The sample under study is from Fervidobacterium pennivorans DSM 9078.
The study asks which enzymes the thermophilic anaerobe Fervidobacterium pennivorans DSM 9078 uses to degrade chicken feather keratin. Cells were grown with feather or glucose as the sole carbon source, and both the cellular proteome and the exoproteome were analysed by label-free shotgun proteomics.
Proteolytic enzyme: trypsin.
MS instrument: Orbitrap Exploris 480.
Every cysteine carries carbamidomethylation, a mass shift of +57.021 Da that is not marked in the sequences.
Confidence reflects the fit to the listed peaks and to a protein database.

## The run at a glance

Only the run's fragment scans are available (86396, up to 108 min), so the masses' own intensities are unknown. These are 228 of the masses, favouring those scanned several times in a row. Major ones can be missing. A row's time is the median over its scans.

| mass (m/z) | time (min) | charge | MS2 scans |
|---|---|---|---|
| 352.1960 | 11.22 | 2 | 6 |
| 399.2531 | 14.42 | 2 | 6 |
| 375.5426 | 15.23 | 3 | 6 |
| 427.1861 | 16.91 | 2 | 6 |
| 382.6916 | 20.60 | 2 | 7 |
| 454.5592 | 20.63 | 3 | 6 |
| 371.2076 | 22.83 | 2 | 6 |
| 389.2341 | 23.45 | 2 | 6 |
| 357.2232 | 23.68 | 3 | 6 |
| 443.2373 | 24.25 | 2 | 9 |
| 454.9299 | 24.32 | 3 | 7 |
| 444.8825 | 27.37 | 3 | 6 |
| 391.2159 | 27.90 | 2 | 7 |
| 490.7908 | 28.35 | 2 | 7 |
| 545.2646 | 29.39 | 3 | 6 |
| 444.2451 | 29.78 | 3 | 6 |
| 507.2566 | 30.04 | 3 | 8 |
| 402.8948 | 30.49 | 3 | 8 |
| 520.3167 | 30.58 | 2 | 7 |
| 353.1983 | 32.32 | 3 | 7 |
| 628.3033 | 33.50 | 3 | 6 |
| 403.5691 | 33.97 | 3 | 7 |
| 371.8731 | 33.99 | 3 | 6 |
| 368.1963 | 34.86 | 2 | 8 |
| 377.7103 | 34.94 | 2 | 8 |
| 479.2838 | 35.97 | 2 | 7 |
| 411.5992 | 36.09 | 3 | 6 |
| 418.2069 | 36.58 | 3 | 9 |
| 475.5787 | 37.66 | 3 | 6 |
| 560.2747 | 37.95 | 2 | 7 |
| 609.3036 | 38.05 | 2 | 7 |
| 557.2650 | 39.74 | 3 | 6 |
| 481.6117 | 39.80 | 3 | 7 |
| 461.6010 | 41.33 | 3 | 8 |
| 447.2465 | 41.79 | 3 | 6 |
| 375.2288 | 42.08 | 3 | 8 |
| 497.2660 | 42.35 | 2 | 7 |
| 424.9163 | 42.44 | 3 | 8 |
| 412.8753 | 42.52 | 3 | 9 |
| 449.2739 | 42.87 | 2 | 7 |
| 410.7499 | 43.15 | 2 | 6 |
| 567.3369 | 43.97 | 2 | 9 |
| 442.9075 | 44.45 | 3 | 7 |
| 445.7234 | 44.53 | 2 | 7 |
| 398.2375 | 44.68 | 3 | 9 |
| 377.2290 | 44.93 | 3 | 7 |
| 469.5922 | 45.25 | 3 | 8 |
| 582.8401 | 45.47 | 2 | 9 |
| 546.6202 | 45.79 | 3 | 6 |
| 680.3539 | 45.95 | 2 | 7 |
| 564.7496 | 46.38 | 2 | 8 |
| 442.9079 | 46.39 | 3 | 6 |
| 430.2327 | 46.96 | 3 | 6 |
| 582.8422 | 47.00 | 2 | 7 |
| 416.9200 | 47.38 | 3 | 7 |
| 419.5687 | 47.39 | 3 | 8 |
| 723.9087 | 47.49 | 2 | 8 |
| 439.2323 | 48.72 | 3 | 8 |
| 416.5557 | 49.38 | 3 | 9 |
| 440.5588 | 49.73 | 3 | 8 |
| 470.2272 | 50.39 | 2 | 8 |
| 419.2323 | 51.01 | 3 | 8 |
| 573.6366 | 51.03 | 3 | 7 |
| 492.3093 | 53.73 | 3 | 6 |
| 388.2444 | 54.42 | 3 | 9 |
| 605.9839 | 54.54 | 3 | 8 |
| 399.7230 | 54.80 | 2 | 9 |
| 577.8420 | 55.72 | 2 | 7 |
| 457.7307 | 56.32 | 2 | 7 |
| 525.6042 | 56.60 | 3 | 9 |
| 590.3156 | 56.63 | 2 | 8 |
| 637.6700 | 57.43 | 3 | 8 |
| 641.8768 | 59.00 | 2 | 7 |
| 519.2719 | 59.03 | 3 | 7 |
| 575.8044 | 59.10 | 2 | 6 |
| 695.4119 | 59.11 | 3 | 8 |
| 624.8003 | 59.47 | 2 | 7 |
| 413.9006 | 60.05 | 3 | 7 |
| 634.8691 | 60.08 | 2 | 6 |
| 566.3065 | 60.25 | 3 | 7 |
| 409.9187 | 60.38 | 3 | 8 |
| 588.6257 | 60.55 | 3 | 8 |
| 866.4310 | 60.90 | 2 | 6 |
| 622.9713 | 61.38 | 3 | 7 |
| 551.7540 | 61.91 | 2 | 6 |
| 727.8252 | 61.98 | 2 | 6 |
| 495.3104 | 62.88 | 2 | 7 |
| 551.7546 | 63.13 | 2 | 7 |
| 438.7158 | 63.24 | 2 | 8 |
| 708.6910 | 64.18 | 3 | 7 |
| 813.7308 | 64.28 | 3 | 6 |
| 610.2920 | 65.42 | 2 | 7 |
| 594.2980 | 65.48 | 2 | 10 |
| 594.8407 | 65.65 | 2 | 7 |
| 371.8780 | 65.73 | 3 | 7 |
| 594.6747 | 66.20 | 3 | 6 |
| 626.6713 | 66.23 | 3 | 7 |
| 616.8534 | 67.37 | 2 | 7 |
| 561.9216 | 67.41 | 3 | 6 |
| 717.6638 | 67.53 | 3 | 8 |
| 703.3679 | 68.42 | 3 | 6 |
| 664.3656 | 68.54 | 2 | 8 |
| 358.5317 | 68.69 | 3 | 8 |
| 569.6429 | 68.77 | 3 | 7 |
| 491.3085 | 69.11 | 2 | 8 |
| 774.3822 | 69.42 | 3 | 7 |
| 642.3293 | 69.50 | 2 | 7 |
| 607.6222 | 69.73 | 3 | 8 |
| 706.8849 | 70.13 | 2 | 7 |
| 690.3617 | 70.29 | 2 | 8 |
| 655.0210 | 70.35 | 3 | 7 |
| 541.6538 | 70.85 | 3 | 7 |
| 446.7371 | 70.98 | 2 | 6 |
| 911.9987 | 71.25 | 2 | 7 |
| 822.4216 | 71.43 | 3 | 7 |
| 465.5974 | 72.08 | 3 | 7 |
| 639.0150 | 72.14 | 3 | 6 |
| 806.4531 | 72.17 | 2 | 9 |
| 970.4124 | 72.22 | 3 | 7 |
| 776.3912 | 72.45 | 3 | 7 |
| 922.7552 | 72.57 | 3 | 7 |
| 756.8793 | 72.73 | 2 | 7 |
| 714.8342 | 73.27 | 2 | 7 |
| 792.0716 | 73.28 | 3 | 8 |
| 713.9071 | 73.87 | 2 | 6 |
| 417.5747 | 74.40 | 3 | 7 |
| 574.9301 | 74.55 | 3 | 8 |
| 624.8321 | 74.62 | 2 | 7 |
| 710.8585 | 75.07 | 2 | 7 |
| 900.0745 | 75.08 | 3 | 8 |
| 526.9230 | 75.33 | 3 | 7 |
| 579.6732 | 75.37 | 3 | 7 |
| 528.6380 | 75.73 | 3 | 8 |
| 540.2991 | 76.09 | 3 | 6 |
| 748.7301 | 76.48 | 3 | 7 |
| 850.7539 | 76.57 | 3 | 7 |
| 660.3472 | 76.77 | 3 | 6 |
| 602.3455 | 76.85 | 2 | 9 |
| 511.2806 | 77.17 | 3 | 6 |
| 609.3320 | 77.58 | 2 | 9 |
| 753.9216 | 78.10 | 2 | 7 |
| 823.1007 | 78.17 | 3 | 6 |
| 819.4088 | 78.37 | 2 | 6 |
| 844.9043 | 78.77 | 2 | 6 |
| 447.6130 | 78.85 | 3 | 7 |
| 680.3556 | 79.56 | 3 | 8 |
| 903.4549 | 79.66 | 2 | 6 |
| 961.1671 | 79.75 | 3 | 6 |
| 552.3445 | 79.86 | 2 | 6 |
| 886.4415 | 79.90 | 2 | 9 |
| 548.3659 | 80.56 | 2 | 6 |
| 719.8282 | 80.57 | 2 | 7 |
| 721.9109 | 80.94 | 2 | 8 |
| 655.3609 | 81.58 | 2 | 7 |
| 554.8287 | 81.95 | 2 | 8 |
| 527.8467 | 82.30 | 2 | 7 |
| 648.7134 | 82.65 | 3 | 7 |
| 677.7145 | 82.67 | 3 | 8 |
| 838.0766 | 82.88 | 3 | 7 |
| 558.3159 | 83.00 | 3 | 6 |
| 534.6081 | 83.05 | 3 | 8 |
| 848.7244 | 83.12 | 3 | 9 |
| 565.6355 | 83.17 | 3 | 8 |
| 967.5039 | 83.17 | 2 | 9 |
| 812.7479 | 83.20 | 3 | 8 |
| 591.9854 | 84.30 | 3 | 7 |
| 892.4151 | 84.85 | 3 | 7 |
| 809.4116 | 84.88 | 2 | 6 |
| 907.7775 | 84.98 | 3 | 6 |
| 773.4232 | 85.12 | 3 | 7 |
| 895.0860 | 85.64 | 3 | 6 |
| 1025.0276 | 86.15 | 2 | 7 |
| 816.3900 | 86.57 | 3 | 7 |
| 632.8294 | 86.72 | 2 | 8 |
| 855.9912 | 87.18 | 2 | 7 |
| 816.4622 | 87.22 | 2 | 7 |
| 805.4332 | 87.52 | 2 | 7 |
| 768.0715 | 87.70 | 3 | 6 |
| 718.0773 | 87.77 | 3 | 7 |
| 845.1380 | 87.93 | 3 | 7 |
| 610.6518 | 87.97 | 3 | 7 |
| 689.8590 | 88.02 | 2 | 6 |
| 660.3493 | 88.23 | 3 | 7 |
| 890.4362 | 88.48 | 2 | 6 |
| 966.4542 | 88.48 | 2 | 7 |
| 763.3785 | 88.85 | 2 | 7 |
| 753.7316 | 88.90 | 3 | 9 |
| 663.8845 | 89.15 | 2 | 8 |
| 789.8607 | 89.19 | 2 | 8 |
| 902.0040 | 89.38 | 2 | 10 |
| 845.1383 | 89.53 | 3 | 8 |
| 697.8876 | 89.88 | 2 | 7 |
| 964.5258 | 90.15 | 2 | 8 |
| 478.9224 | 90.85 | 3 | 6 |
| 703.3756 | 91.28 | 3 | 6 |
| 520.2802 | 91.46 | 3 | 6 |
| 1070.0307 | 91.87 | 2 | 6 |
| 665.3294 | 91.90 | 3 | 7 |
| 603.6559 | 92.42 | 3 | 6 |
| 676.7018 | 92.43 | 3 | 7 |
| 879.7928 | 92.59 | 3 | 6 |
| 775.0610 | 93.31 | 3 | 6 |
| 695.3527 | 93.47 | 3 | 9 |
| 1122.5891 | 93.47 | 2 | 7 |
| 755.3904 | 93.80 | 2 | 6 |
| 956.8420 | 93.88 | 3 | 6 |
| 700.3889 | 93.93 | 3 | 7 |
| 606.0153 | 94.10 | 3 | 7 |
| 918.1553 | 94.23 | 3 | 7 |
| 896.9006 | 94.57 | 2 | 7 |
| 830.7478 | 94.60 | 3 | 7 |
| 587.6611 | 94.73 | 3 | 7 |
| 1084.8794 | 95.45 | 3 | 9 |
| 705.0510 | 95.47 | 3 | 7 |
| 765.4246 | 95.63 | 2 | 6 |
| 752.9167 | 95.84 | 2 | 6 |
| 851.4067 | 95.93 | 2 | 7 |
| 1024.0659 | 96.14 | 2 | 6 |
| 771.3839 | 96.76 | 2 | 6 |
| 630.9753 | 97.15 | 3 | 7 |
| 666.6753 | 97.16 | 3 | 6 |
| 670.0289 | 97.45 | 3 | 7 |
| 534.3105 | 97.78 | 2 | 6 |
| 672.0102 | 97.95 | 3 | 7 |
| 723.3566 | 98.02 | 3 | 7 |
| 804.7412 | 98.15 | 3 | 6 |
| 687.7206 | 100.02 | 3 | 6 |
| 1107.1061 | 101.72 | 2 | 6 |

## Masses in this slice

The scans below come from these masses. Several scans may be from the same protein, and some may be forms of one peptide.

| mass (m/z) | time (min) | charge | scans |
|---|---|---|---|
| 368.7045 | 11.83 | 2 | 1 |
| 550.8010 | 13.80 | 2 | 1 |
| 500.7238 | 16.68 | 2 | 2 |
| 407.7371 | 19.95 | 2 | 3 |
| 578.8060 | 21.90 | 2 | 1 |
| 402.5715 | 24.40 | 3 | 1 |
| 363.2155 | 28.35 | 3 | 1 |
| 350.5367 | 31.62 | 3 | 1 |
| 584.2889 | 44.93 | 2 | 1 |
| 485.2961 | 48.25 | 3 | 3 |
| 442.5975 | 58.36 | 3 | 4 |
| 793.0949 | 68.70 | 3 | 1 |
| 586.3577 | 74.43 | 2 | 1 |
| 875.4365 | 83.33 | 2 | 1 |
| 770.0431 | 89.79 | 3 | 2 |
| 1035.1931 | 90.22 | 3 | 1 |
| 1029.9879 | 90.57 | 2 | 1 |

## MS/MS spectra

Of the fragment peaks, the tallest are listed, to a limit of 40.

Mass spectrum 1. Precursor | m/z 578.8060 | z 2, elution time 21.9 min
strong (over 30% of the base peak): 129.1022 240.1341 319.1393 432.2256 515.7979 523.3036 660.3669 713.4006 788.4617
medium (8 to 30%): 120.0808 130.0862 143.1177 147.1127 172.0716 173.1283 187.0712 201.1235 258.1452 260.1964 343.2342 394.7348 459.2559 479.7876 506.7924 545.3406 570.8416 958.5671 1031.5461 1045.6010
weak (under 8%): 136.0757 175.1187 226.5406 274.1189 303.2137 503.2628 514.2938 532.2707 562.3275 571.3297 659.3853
Shortlist: {"ADEKPLAPGMK": "90%"}
Protein: Threonylcarbamoyl-AMP synthase (Ferpe_0961, H9UC28)
Fragment ions:
129.10 → y1-H2O+
713.40 → y7+
432.23 → y4+
147.11 → y1+
130.09 → y1-NH3+
187.07 → b2+
503.26 → y5+

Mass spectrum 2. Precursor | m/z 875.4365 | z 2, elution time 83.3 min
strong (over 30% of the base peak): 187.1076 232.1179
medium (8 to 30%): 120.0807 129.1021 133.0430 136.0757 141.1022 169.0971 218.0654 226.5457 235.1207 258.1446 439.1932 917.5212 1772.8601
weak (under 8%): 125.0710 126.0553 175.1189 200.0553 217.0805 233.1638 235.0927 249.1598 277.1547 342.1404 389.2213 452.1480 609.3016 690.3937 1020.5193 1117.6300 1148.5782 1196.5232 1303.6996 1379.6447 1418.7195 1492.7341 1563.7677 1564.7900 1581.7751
Shortlist: {"FSLDKVGCLGACALAPA": "90%"}
Protein: NADH-quinone oxidoreductase, E subunit (Ferpe_0860, H9UBT1)
Fragment ions:
187.11 → y2+
120.08 → imm(F)
169.10 → y2-H2O+
258.14 → y3+
133.04 → imm(C(cam))
1148.58 → b11+
1563.77 → b15+
1379.64 → b13+
1020.52 → b9+
1492.73 → b14+

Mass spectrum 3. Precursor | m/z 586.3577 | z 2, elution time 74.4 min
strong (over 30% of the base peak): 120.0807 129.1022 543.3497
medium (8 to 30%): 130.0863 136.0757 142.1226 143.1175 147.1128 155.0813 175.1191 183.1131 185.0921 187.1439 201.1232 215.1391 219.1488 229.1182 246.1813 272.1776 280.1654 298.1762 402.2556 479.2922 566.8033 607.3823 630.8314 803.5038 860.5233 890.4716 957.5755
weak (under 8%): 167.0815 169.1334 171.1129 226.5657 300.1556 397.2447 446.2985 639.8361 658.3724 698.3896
Shortlist: {"LTPGPVTFVLK": "98%"}
Protein: Threonylcarbamoyl-AMP synthase (Ferpe_0961, H9UC28)
Fragment ions:
120.08 → imm(F)
129.10 → y1-H2O+
201.12 → int(VT)
479.29 → y9++
147.11 → y1+
860.52 → y8+
957.58 → y9+
187.14 → a2+
298.18 → int(PVT)
402.26 → y7++
803.50 → y7+
155.08 → int(PG)
215.14 → b2+
130.09 → y1-NH3+
280.17 → int(PVT-H2O)
183.11 → int(VT-H2O)
607.38 → y5+

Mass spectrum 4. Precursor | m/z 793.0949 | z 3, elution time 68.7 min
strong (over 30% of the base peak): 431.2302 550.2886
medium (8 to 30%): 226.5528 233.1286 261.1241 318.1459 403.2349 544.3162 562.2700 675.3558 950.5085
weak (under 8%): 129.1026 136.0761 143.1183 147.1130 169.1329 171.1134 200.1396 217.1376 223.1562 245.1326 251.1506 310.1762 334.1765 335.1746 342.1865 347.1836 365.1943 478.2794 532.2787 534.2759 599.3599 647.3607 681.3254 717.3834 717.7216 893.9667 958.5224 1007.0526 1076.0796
Shortlist: {"NIHIIGEYARPYTIAQNLYK": "90%"}
Protein: Threonylcarbamoyl-AMP synthase (Ferpe_0961, H9UC28)
Fragment ions:
675.36 → y11-NH3++
950.51 → y16++
365.19 → b3+
129.10 → y1-H2O+
136.08 → imm(Y)
200.14 → a2+
717.72 → y18+++ M+1
147.11 → y1+
1007.05 → y17++
310.18 → y2+
347.18 → b3-H2O+
717.38 → y18+++
893.97 → y15++
478.28 → b4+

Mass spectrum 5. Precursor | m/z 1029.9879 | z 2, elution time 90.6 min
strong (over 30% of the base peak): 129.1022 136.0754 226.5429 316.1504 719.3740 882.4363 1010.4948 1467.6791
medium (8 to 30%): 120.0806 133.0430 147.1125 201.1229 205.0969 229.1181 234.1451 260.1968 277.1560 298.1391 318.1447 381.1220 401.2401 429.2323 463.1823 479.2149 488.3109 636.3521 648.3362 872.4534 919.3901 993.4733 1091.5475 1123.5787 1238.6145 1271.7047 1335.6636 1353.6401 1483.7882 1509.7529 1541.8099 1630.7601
Shortlist: {"ISDLYNDDIQYACDILK": "99%"}
Protein: Threonylcarbamoyl-AMP synthase (Ferpe_0961, H9UC28)
Fragment ions:
316.15 → b3+
136.08 → imm(Y)
1467.68 → y12+
882.44 → y7+
1010.49 → y8+
129.10 → y1-H2O+
719.37 → y6+
298.14 → b3-H2O+
648.34 → y5+
1123.58 → y9+
147.11 → y1+
1353.64 → y11+
201.12 → b2+
401.24 → a4+
133.04 → imm(C(cam))
993.47 → y8-NH3+
1238.61 → y10+
479.21 → int(SDLY)
429.23 → b4+
229.12 → int(DL)
260.20 → y2+
277.16 → int(LY)
488.31 → y4+

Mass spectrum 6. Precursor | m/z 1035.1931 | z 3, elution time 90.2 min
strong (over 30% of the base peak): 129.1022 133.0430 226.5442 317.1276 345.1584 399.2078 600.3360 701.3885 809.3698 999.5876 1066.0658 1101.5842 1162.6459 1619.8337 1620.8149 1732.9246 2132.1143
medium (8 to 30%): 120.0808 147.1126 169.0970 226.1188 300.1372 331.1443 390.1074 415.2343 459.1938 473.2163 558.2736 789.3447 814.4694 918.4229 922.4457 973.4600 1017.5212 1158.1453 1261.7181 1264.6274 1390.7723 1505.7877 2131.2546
Shortlist: {"VGCLGACALAPAMVINDEVYGKLTPEQVK": "99%"}
Protein: NADH-quinone oxidoreductase, E subunit (Ferpe_0860, H9UBT1)
Fragment ions:
1066.07 → y19++
600.34 → y5+
317.13 → b3+
133.04 → imm(C(cam))
1101.58 → y20++
1619.83 → y14+
1162.65 → y10+
1732.92 → y15+
999.59 → y9+
399.21 → int(PAMV)
701.39 → y6+
345.16 → int(CAL)
129.10 → a2+
300.14 → int(PAM)
814.47 → y7+
169.10 → int(AP)
973.46 → b10+
1390.77 → y12+
1261.72 → y11+
789.34 → b8+
331.14 → int(GCL)
147.11 → y1+
1505.79 → y13+
1017.52 → y18++
558.27 → b6+

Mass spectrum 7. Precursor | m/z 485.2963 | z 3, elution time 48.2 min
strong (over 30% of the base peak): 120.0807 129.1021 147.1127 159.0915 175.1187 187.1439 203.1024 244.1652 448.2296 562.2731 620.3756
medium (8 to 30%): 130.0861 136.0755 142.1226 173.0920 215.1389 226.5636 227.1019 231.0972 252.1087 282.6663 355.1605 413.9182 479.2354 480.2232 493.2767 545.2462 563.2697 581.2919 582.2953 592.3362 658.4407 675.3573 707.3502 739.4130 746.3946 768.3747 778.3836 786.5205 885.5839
Shortlist: {"LTPEQVKEILRK": "90%"}
Protein: NADH-quinone oxidoreductase, E subunit (Ferpe_0860, H9UBT1)
Fragment ions:
620.38 → y10++
129.10 → y1-H2O+
187.14 → a2+
147.11 → y1+
215.14 → b2+
413.92 → y10+++
786.52 → y6+
130.09 → y1-NH3+
885.58 → y7+

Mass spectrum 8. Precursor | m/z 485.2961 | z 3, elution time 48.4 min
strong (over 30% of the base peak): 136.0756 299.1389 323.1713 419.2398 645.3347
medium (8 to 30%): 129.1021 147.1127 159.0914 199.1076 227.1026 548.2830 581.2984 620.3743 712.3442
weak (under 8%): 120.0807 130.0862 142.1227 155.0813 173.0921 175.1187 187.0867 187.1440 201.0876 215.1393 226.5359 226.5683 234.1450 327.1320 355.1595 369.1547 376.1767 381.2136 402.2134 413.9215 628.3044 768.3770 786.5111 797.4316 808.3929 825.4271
Same precursor as scan 7 and at about the same time. Recurring here: that scan's b2+, y1+, y6+, y10++ and y10+++.
Shortlist: {"LTPEQVKEILRK": "90%"}
Protein: NADH-quinone oxidoreductase, E subunit (Ferpe_0860, H9UBT1)
Fragment ions:
147.11 → y1+
129.10 → y1-H2O+
620.37 → y10++
130.09 → y1-NH3+
215.14 → b2+
187.14 → a2+
413.92 → y10+++
786.51 → y6+

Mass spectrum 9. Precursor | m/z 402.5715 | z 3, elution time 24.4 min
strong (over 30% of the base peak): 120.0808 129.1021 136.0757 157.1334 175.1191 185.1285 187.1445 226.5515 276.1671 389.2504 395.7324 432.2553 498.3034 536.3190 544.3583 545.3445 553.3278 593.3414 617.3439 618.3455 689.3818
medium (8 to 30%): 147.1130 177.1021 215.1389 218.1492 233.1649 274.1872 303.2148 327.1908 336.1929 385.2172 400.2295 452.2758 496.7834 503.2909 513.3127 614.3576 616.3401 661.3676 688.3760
Shortlist: {"IRDLYLEKR": "95%"}
Protein: DUF4416 family protein (Ferpe_1653, H9UDW8)
Fragment ions:
175.12 → y1+
136.08 → imm(Y)
545.34 → y4+
498.30 → b4+
432.26 → y3+
385.22 → b3+
661.37 → b5+
303.21 → y2+

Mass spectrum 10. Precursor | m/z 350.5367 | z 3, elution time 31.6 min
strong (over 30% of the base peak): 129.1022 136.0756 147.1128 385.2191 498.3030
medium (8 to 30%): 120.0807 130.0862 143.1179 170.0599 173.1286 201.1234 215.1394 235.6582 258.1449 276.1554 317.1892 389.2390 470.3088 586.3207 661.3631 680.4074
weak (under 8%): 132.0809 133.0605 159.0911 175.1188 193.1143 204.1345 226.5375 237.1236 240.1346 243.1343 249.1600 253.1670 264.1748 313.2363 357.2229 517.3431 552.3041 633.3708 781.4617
Against scan 9, this peptide measures about 156.10 Da lighter. Shared peaks include that scan's b3+, b4+ and b5+. Shifted by that mass: scan 9's y2+ to 147.11 (y1+ here), y3+ to 276.16 (y2+ here), y4+ to 389.24 (y3+ here).
Shortlist: {"IRDLYLEK": "99%"}
Protein: DUF4416 family protein (Ferpe_1653, H9UDW8)
Fragment ions:
136.08 → imm(Y)
129.10 → y1-H2O+
385.22 → b3+
147.11 → y1+
498.30 → b4+
258.14 → y2-H2O+
130.09 → y1-NH3+
389.24 → y3+
276.16 → y2+
470.31 → a4+
661.36 → b5+
215.14 → int(LE-CO)
552.30 → y4+
633.37 → a5+
253.17 → b2-NH3+
193.11 → b3++
357.22 → a3+
243.13 → int(LE)

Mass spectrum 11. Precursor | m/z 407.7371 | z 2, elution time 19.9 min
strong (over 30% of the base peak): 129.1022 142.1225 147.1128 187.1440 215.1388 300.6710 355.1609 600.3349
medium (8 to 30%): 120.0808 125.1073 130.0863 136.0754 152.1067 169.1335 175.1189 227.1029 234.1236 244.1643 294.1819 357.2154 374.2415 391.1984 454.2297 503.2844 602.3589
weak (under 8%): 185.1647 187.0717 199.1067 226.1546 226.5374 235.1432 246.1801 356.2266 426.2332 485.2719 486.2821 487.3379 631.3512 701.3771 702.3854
Compared with scan 8, this peptide measures about 639.41 Da lighter. The peaks in common include scan 8's b2+ and y1+. Shifted by that mass, divided by the ion's charge: that scan's y10++ to 300.67 (y5++ here).
Shortlist: {"LTPEQVK": "99%"}
Protein: NADH-quinone oxidoreductase, E subunit (Ferpe_0860, H9UBT1)
Fragment ions:
187.14 → a2+
600.33 → y5+
300.67 → y5++
355.16 → int(PEQ)
129.10 → y1-H2O+
215.14 → b2+
147.11 → y1+
503.28 → y4+
454.23 → int(PEQV)
374.24 → y3+
227.10 → int(PE)
130.09 → y1-NH3+
357.22 → y3-NH3+
294.18 → b3-H2O+
485.27 → y4-H2O+
356.23 → y3-H2O+
701.38 → y6+
199.11 → int(TP)
246.18 → y2+

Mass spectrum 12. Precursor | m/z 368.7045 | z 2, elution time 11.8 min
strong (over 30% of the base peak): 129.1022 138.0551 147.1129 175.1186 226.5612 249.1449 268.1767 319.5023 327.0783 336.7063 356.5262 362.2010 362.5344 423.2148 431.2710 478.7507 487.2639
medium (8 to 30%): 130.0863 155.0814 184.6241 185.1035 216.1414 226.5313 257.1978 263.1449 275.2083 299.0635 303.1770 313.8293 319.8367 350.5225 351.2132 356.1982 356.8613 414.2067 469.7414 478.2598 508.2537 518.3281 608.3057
Shortlist: not identified

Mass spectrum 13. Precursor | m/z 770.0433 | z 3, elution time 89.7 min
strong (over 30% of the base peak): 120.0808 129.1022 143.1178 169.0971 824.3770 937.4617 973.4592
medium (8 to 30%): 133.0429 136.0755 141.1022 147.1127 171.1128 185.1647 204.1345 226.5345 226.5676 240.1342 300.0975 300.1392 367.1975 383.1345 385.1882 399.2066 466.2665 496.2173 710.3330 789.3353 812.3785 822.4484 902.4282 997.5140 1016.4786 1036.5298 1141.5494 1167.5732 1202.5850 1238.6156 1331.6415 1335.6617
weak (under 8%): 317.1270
Compared with scan 6, the neutral mass is about 795.45 Da lighter. Recurring here: scan 6's b3+, b8+, b10+ and y1+. Shifted by that mass: that scan's y9+ to 204.13 (y2+ here), y10+ to 367.20 (y3+ here), y11+ to 466.27 (y4+ here), y13+ to 710.33 (y6+ here), y14+ to 824.38 (y7+ here).
Shortlist: {"VGCLGACALAPAMVINDEVYGK": "99%"}
Protein: NADH-quinone oxidoreductase, E subunit (Ferpe_0860, H9UBT1)
Fragment ions:
143.12 → int(LG-CO)
937.46 → y8+
169.10 → int(AP)
129.10 → a2+
824.38 → y7+
973.46 → b10+
171.11 → int(LG)
367.20 → y3+
1036.53 → y9+
789.34 → b8+
1335.66 → y12+
141.10 → int(AP-CO)
1167.57 → y10+
902.43 → b9+
204.13 → y2+
300.14 → int(PAM)
136.08 → imm(Y)
1141.55 → b12+
147.11 → y1+
399.21 → int(PAMV)
1238.62 → y11+
466.27 → y4+
133.04 → imm(C(cam))
240.13 → int(APA)
710.33 → y6+
317.13 → b3+

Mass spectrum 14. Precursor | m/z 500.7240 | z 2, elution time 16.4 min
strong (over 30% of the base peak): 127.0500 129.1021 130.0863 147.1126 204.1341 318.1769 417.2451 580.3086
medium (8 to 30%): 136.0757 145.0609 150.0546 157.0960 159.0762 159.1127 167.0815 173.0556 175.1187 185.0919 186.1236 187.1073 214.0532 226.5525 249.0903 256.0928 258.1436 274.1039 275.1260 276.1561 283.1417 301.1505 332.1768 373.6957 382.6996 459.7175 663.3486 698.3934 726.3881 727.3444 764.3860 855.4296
Shortlist: none found

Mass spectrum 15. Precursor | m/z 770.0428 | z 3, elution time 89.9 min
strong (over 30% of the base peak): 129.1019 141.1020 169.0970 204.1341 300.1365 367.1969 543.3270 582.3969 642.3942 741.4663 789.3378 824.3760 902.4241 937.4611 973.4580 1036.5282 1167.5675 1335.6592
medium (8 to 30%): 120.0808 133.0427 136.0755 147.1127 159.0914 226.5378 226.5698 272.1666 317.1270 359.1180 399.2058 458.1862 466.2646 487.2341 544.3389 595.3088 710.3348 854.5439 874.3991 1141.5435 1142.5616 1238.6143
The same precursor as scan 13 and at about the same time. Shared peaks include scan 13's y4+, y6+, y7+, y8+, y9+, y10+, y11+ and y12+.
Shortlist: {"VGCLGACALAPAMVINDEVYGK": "99%"}
Protein: NADH-quinone oxidoreductase, E subunit (Ferpe_0860, H9UBT1)
Fragment ions:
937.46 → y8+
169.10 → int(AP)
824.38 → y7+
973.46 → b10+
367.20 → y3+
1036.53 → y9+
789.34 → b8+
1335.66 → y12+
141.10 → int(AP-CO)
1167.57 → y10+
902.42 → b9+
204.13 → y2+
300.14 → int(PAM)
129.10 → a2+
1141.54 → b12+
399.21 → int(PAMV)
1238.61 → y11+
710.33 → y6+
359.12 → int(NDE)
147.11 → y1+
487.23 → b5+
136.08 → imm(Y)
466.26 → y4+
317.13 → b3+
458.19 → int(NDEV)
595.31 → y5+
133.04 → imm(C(cam))

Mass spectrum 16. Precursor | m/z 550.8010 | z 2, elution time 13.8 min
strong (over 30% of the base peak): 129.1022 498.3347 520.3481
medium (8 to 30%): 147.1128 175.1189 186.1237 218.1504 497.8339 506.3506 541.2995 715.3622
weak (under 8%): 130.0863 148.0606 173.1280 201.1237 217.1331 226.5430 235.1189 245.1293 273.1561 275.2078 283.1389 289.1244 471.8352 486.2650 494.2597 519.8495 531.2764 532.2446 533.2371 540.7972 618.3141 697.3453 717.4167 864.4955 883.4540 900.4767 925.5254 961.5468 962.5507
Shortlist: {"LSGKPSPTDAK": "99%"}
Protein: Threonylcarbamoyl-AMP synthase (Ferpe_0961, H9UC28)
Fragment ions:
129.10 → y1-H2O+
715.36 → y7+
218.15 → y2+
147.11 → y1+
531.28 → y5+
130.09 → y1-NH3+
494.26 → y10++
900.48 → y9+
883.45 → b9+
697.35 → y7-H2O+
618.31 → y6+
201.12 → b2+
173.13 → a2+

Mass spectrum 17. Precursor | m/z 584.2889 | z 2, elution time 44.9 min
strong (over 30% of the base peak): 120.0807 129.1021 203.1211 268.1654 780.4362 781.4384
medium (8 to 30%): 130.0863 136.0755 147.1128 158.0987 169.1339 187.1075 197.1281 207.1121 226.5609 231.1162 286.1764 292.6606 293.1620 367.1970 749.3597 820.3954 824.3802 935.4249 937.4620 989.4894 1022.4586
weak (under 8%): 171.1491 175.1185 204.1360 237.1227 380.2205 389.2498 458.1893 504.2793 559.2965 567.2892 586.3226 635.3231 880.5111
Relative to scan 15, this peptide measures about 1140.54 Da lighter. Recurring here: that scan's y1+, y2+, y3+, y7+ and y8+.
Shortlist: {"MVINDEVYGK": "99%"}
Protein: NADH-quinone oxidoreductase, E subunit (Ferpe_0860, H9UBT1)
Fragment ions:
203.12 → a2+
129.10 → y1-H2O+
937.46 → y8+
147.11 → y1+
136.08 → imm(Y)
187.11 → y2-NH3+
231.12 → b2+
367.20 → y3+
130.09 → y1-NH3+
824.38 → y7+
458.19 → int(NDEV)
204.14 → y2+

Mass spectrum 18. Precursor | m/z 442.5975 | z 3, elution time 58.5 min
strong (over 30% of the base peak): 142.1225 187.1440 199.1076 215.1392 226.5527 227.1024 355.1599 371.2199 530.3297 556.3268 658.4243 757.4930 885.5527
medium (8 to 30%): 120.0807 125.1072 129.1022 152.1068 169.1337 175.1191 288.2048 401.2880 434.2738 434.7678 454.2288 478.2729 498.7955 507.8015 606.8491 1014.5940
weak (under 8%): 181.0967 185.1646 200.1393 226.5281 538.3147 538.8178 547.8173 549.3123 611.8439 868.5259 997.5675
Relative to scan 8, the neutral mass is about 128.10 Da lighter. Recurring here: scan 8's b2+. Moved by the same mass, divided by the ion's charge: scan 8's y6+ to 658.42 (y5+ here), y10++ to 556.33 (y9++ here), y10+++ to 371.22 (y9+++ here).
Shortlist: {"LTPEQVKEILR": "99%"}
Protein: NADH-quinone oxidoreductase, E subunit (Ferpe_0860, H9UBT1)
Fragment ions:
556.33 → y9++
187.14 → a2+
658.42 → y5+
885.55 → y7+
371.22 → y9+++
355.16 → int(PEQ)
757.49 → y6+
215.14 → b2+
227.10 → int(PE)
199.11 → int(TP)
530.33 → y4+
434.77 → y7-NH3++
507.80 → y8++
1014.59 → y8+
175.12 → y1+
498.80 → y8-H2O++
434.27 → y7-H2O++
401.29 → y3+
454.23 → int(PEQV)
606.85 → y10++
288.20 → y2+
868.53 → y7-NH3+
181.10 → int(TP-H2O)
997.57 → y8-NH3+
547.82 → y9-NH3++

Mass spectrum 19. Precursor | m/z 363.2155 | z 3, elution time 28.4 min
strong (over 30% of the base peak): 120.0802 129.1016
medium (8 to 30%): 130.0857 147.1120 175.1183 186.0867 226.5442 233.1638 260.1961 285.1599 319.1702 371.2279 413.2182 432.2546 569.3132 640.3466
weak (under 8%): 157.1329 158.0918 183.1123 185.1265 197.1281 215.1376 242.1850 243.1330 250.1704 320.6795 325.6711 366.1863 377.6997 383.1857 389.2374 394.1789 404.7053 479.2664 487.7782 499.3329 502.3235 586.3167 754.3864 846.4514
Shortlist: {"IKTNELELK": "99%"}
Protein: DUF4416 family protein (Ferpe_1653, H9UDW8)
Fragment ions:
129.10 → y1-H2O+
147.11 → y1+
260.20 → y2+
371.23 → y3-H2O+
130.09 → y1-NH3+
389.24 → y3+
846.45 → y7+
479.27 → y8-NH3++
502.32 → y4+
487.78 → y8++
586.32 → b5+
242.19 → b2+
Further peaks fit a co-eluting peptide: FLANAHIGSR (3+, m/z 362.53): y1+ 175.12, y3+ 319.17, y4+ 432.25, y5+ 569.31, y6+ 640.35, y7+ 754.39

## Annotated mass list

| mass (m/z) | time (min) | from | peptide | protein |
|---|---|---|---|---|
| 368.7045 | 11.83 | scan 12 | not assigned | - |
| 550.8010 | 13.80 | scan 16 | LSGKPSPTDAK | Threonylcarbamoyl-AMP synthase (H9UC28) |
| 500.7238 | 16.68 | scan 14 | not assigned | - |
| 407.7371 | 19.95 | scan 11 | LTPEQVK | NADH-quinone oxidoreductase, E subunit (H9UBT1) |
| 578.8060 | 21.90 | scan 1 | ADEKPLAPGMK | Threonylcarbamoyl-AMP synthase (H9UC28) |
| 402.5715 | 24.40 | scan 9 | IRDLYLEKR | DUF4416 family protein (H9UDW8) |
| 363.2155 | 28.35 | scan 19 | IKTNELELK | DUF4416 family protein (H9UDW8) |
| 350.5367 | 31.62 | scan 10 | IRDLYLEK | DUF4416 family protein (H9UDW8) |
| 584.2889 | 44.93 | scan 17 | MVINDEVYGK | NADH-quinone oxidoreductase, E subunit (H9UBT1) |
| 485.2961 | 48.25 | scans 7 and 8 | LTPEQVKEILRK | NADH-quinone oxidoreductase, E subunit (H9UBT1) |
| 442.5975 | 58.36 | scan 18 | LTPEQVKEILR | NADH-quinone oxidoreductase, E subunit (H9UBT1) |
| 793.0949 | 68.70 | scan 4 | NIHIIGEYARPYTIAQNLYK | Threonylcarbamoyl-AMP synthase (H9UC28) |
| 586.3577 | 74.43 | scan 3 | LTPGPVTFVLK | Threonylcarbamoyl-AMP synthase (H9UC28) |
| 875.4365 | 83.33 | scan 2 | FSLDKVGCLGACALAPA | NADH-quinone oxidoreductase, E subunit (H9UBT1) |
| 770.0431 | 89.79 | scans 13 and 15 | VGCLGACALAPAMVINDEVYGK | NADH-quinone oxidoreductase, E subunit (H9UBT1) |
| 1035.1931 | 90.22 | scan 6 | VGCLGACALAPAMVINDEVYGKLTPEQVK | NADH-quinone oxidoreductase, E subunit (H9UBT1) |
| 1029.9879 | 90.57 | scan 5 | ISDLYNDDIQYACDILK | Threonylcarbamoyl-AMP synthase (H9UC28) |

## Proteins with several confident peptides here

- Scans 1, 3, 4, 5 and 16: 5 peptides of Threonylcarbamoyl-AMP synthase (Ferpe_0961, H9UC28). These scans cover residues 11-27, 94-104, 147-157, 222-232 and 276-295 of its 333 residues.
- Scans 2, 6, 7, 8, 11, 13, 15, 17 and 18: 7 peptides of NADH-quinone oxidoreductase, E subunit (Ferpe_0860, H9UBT1). These scans cover residues 113-151 of its 160 residues.
- Scans 9, 10 and 19: 3 peptides of DUF4416 family protein (Ferpe_1653, H9UDW8). These scans cover residues 84-92 and 166-174 of its 189 residues.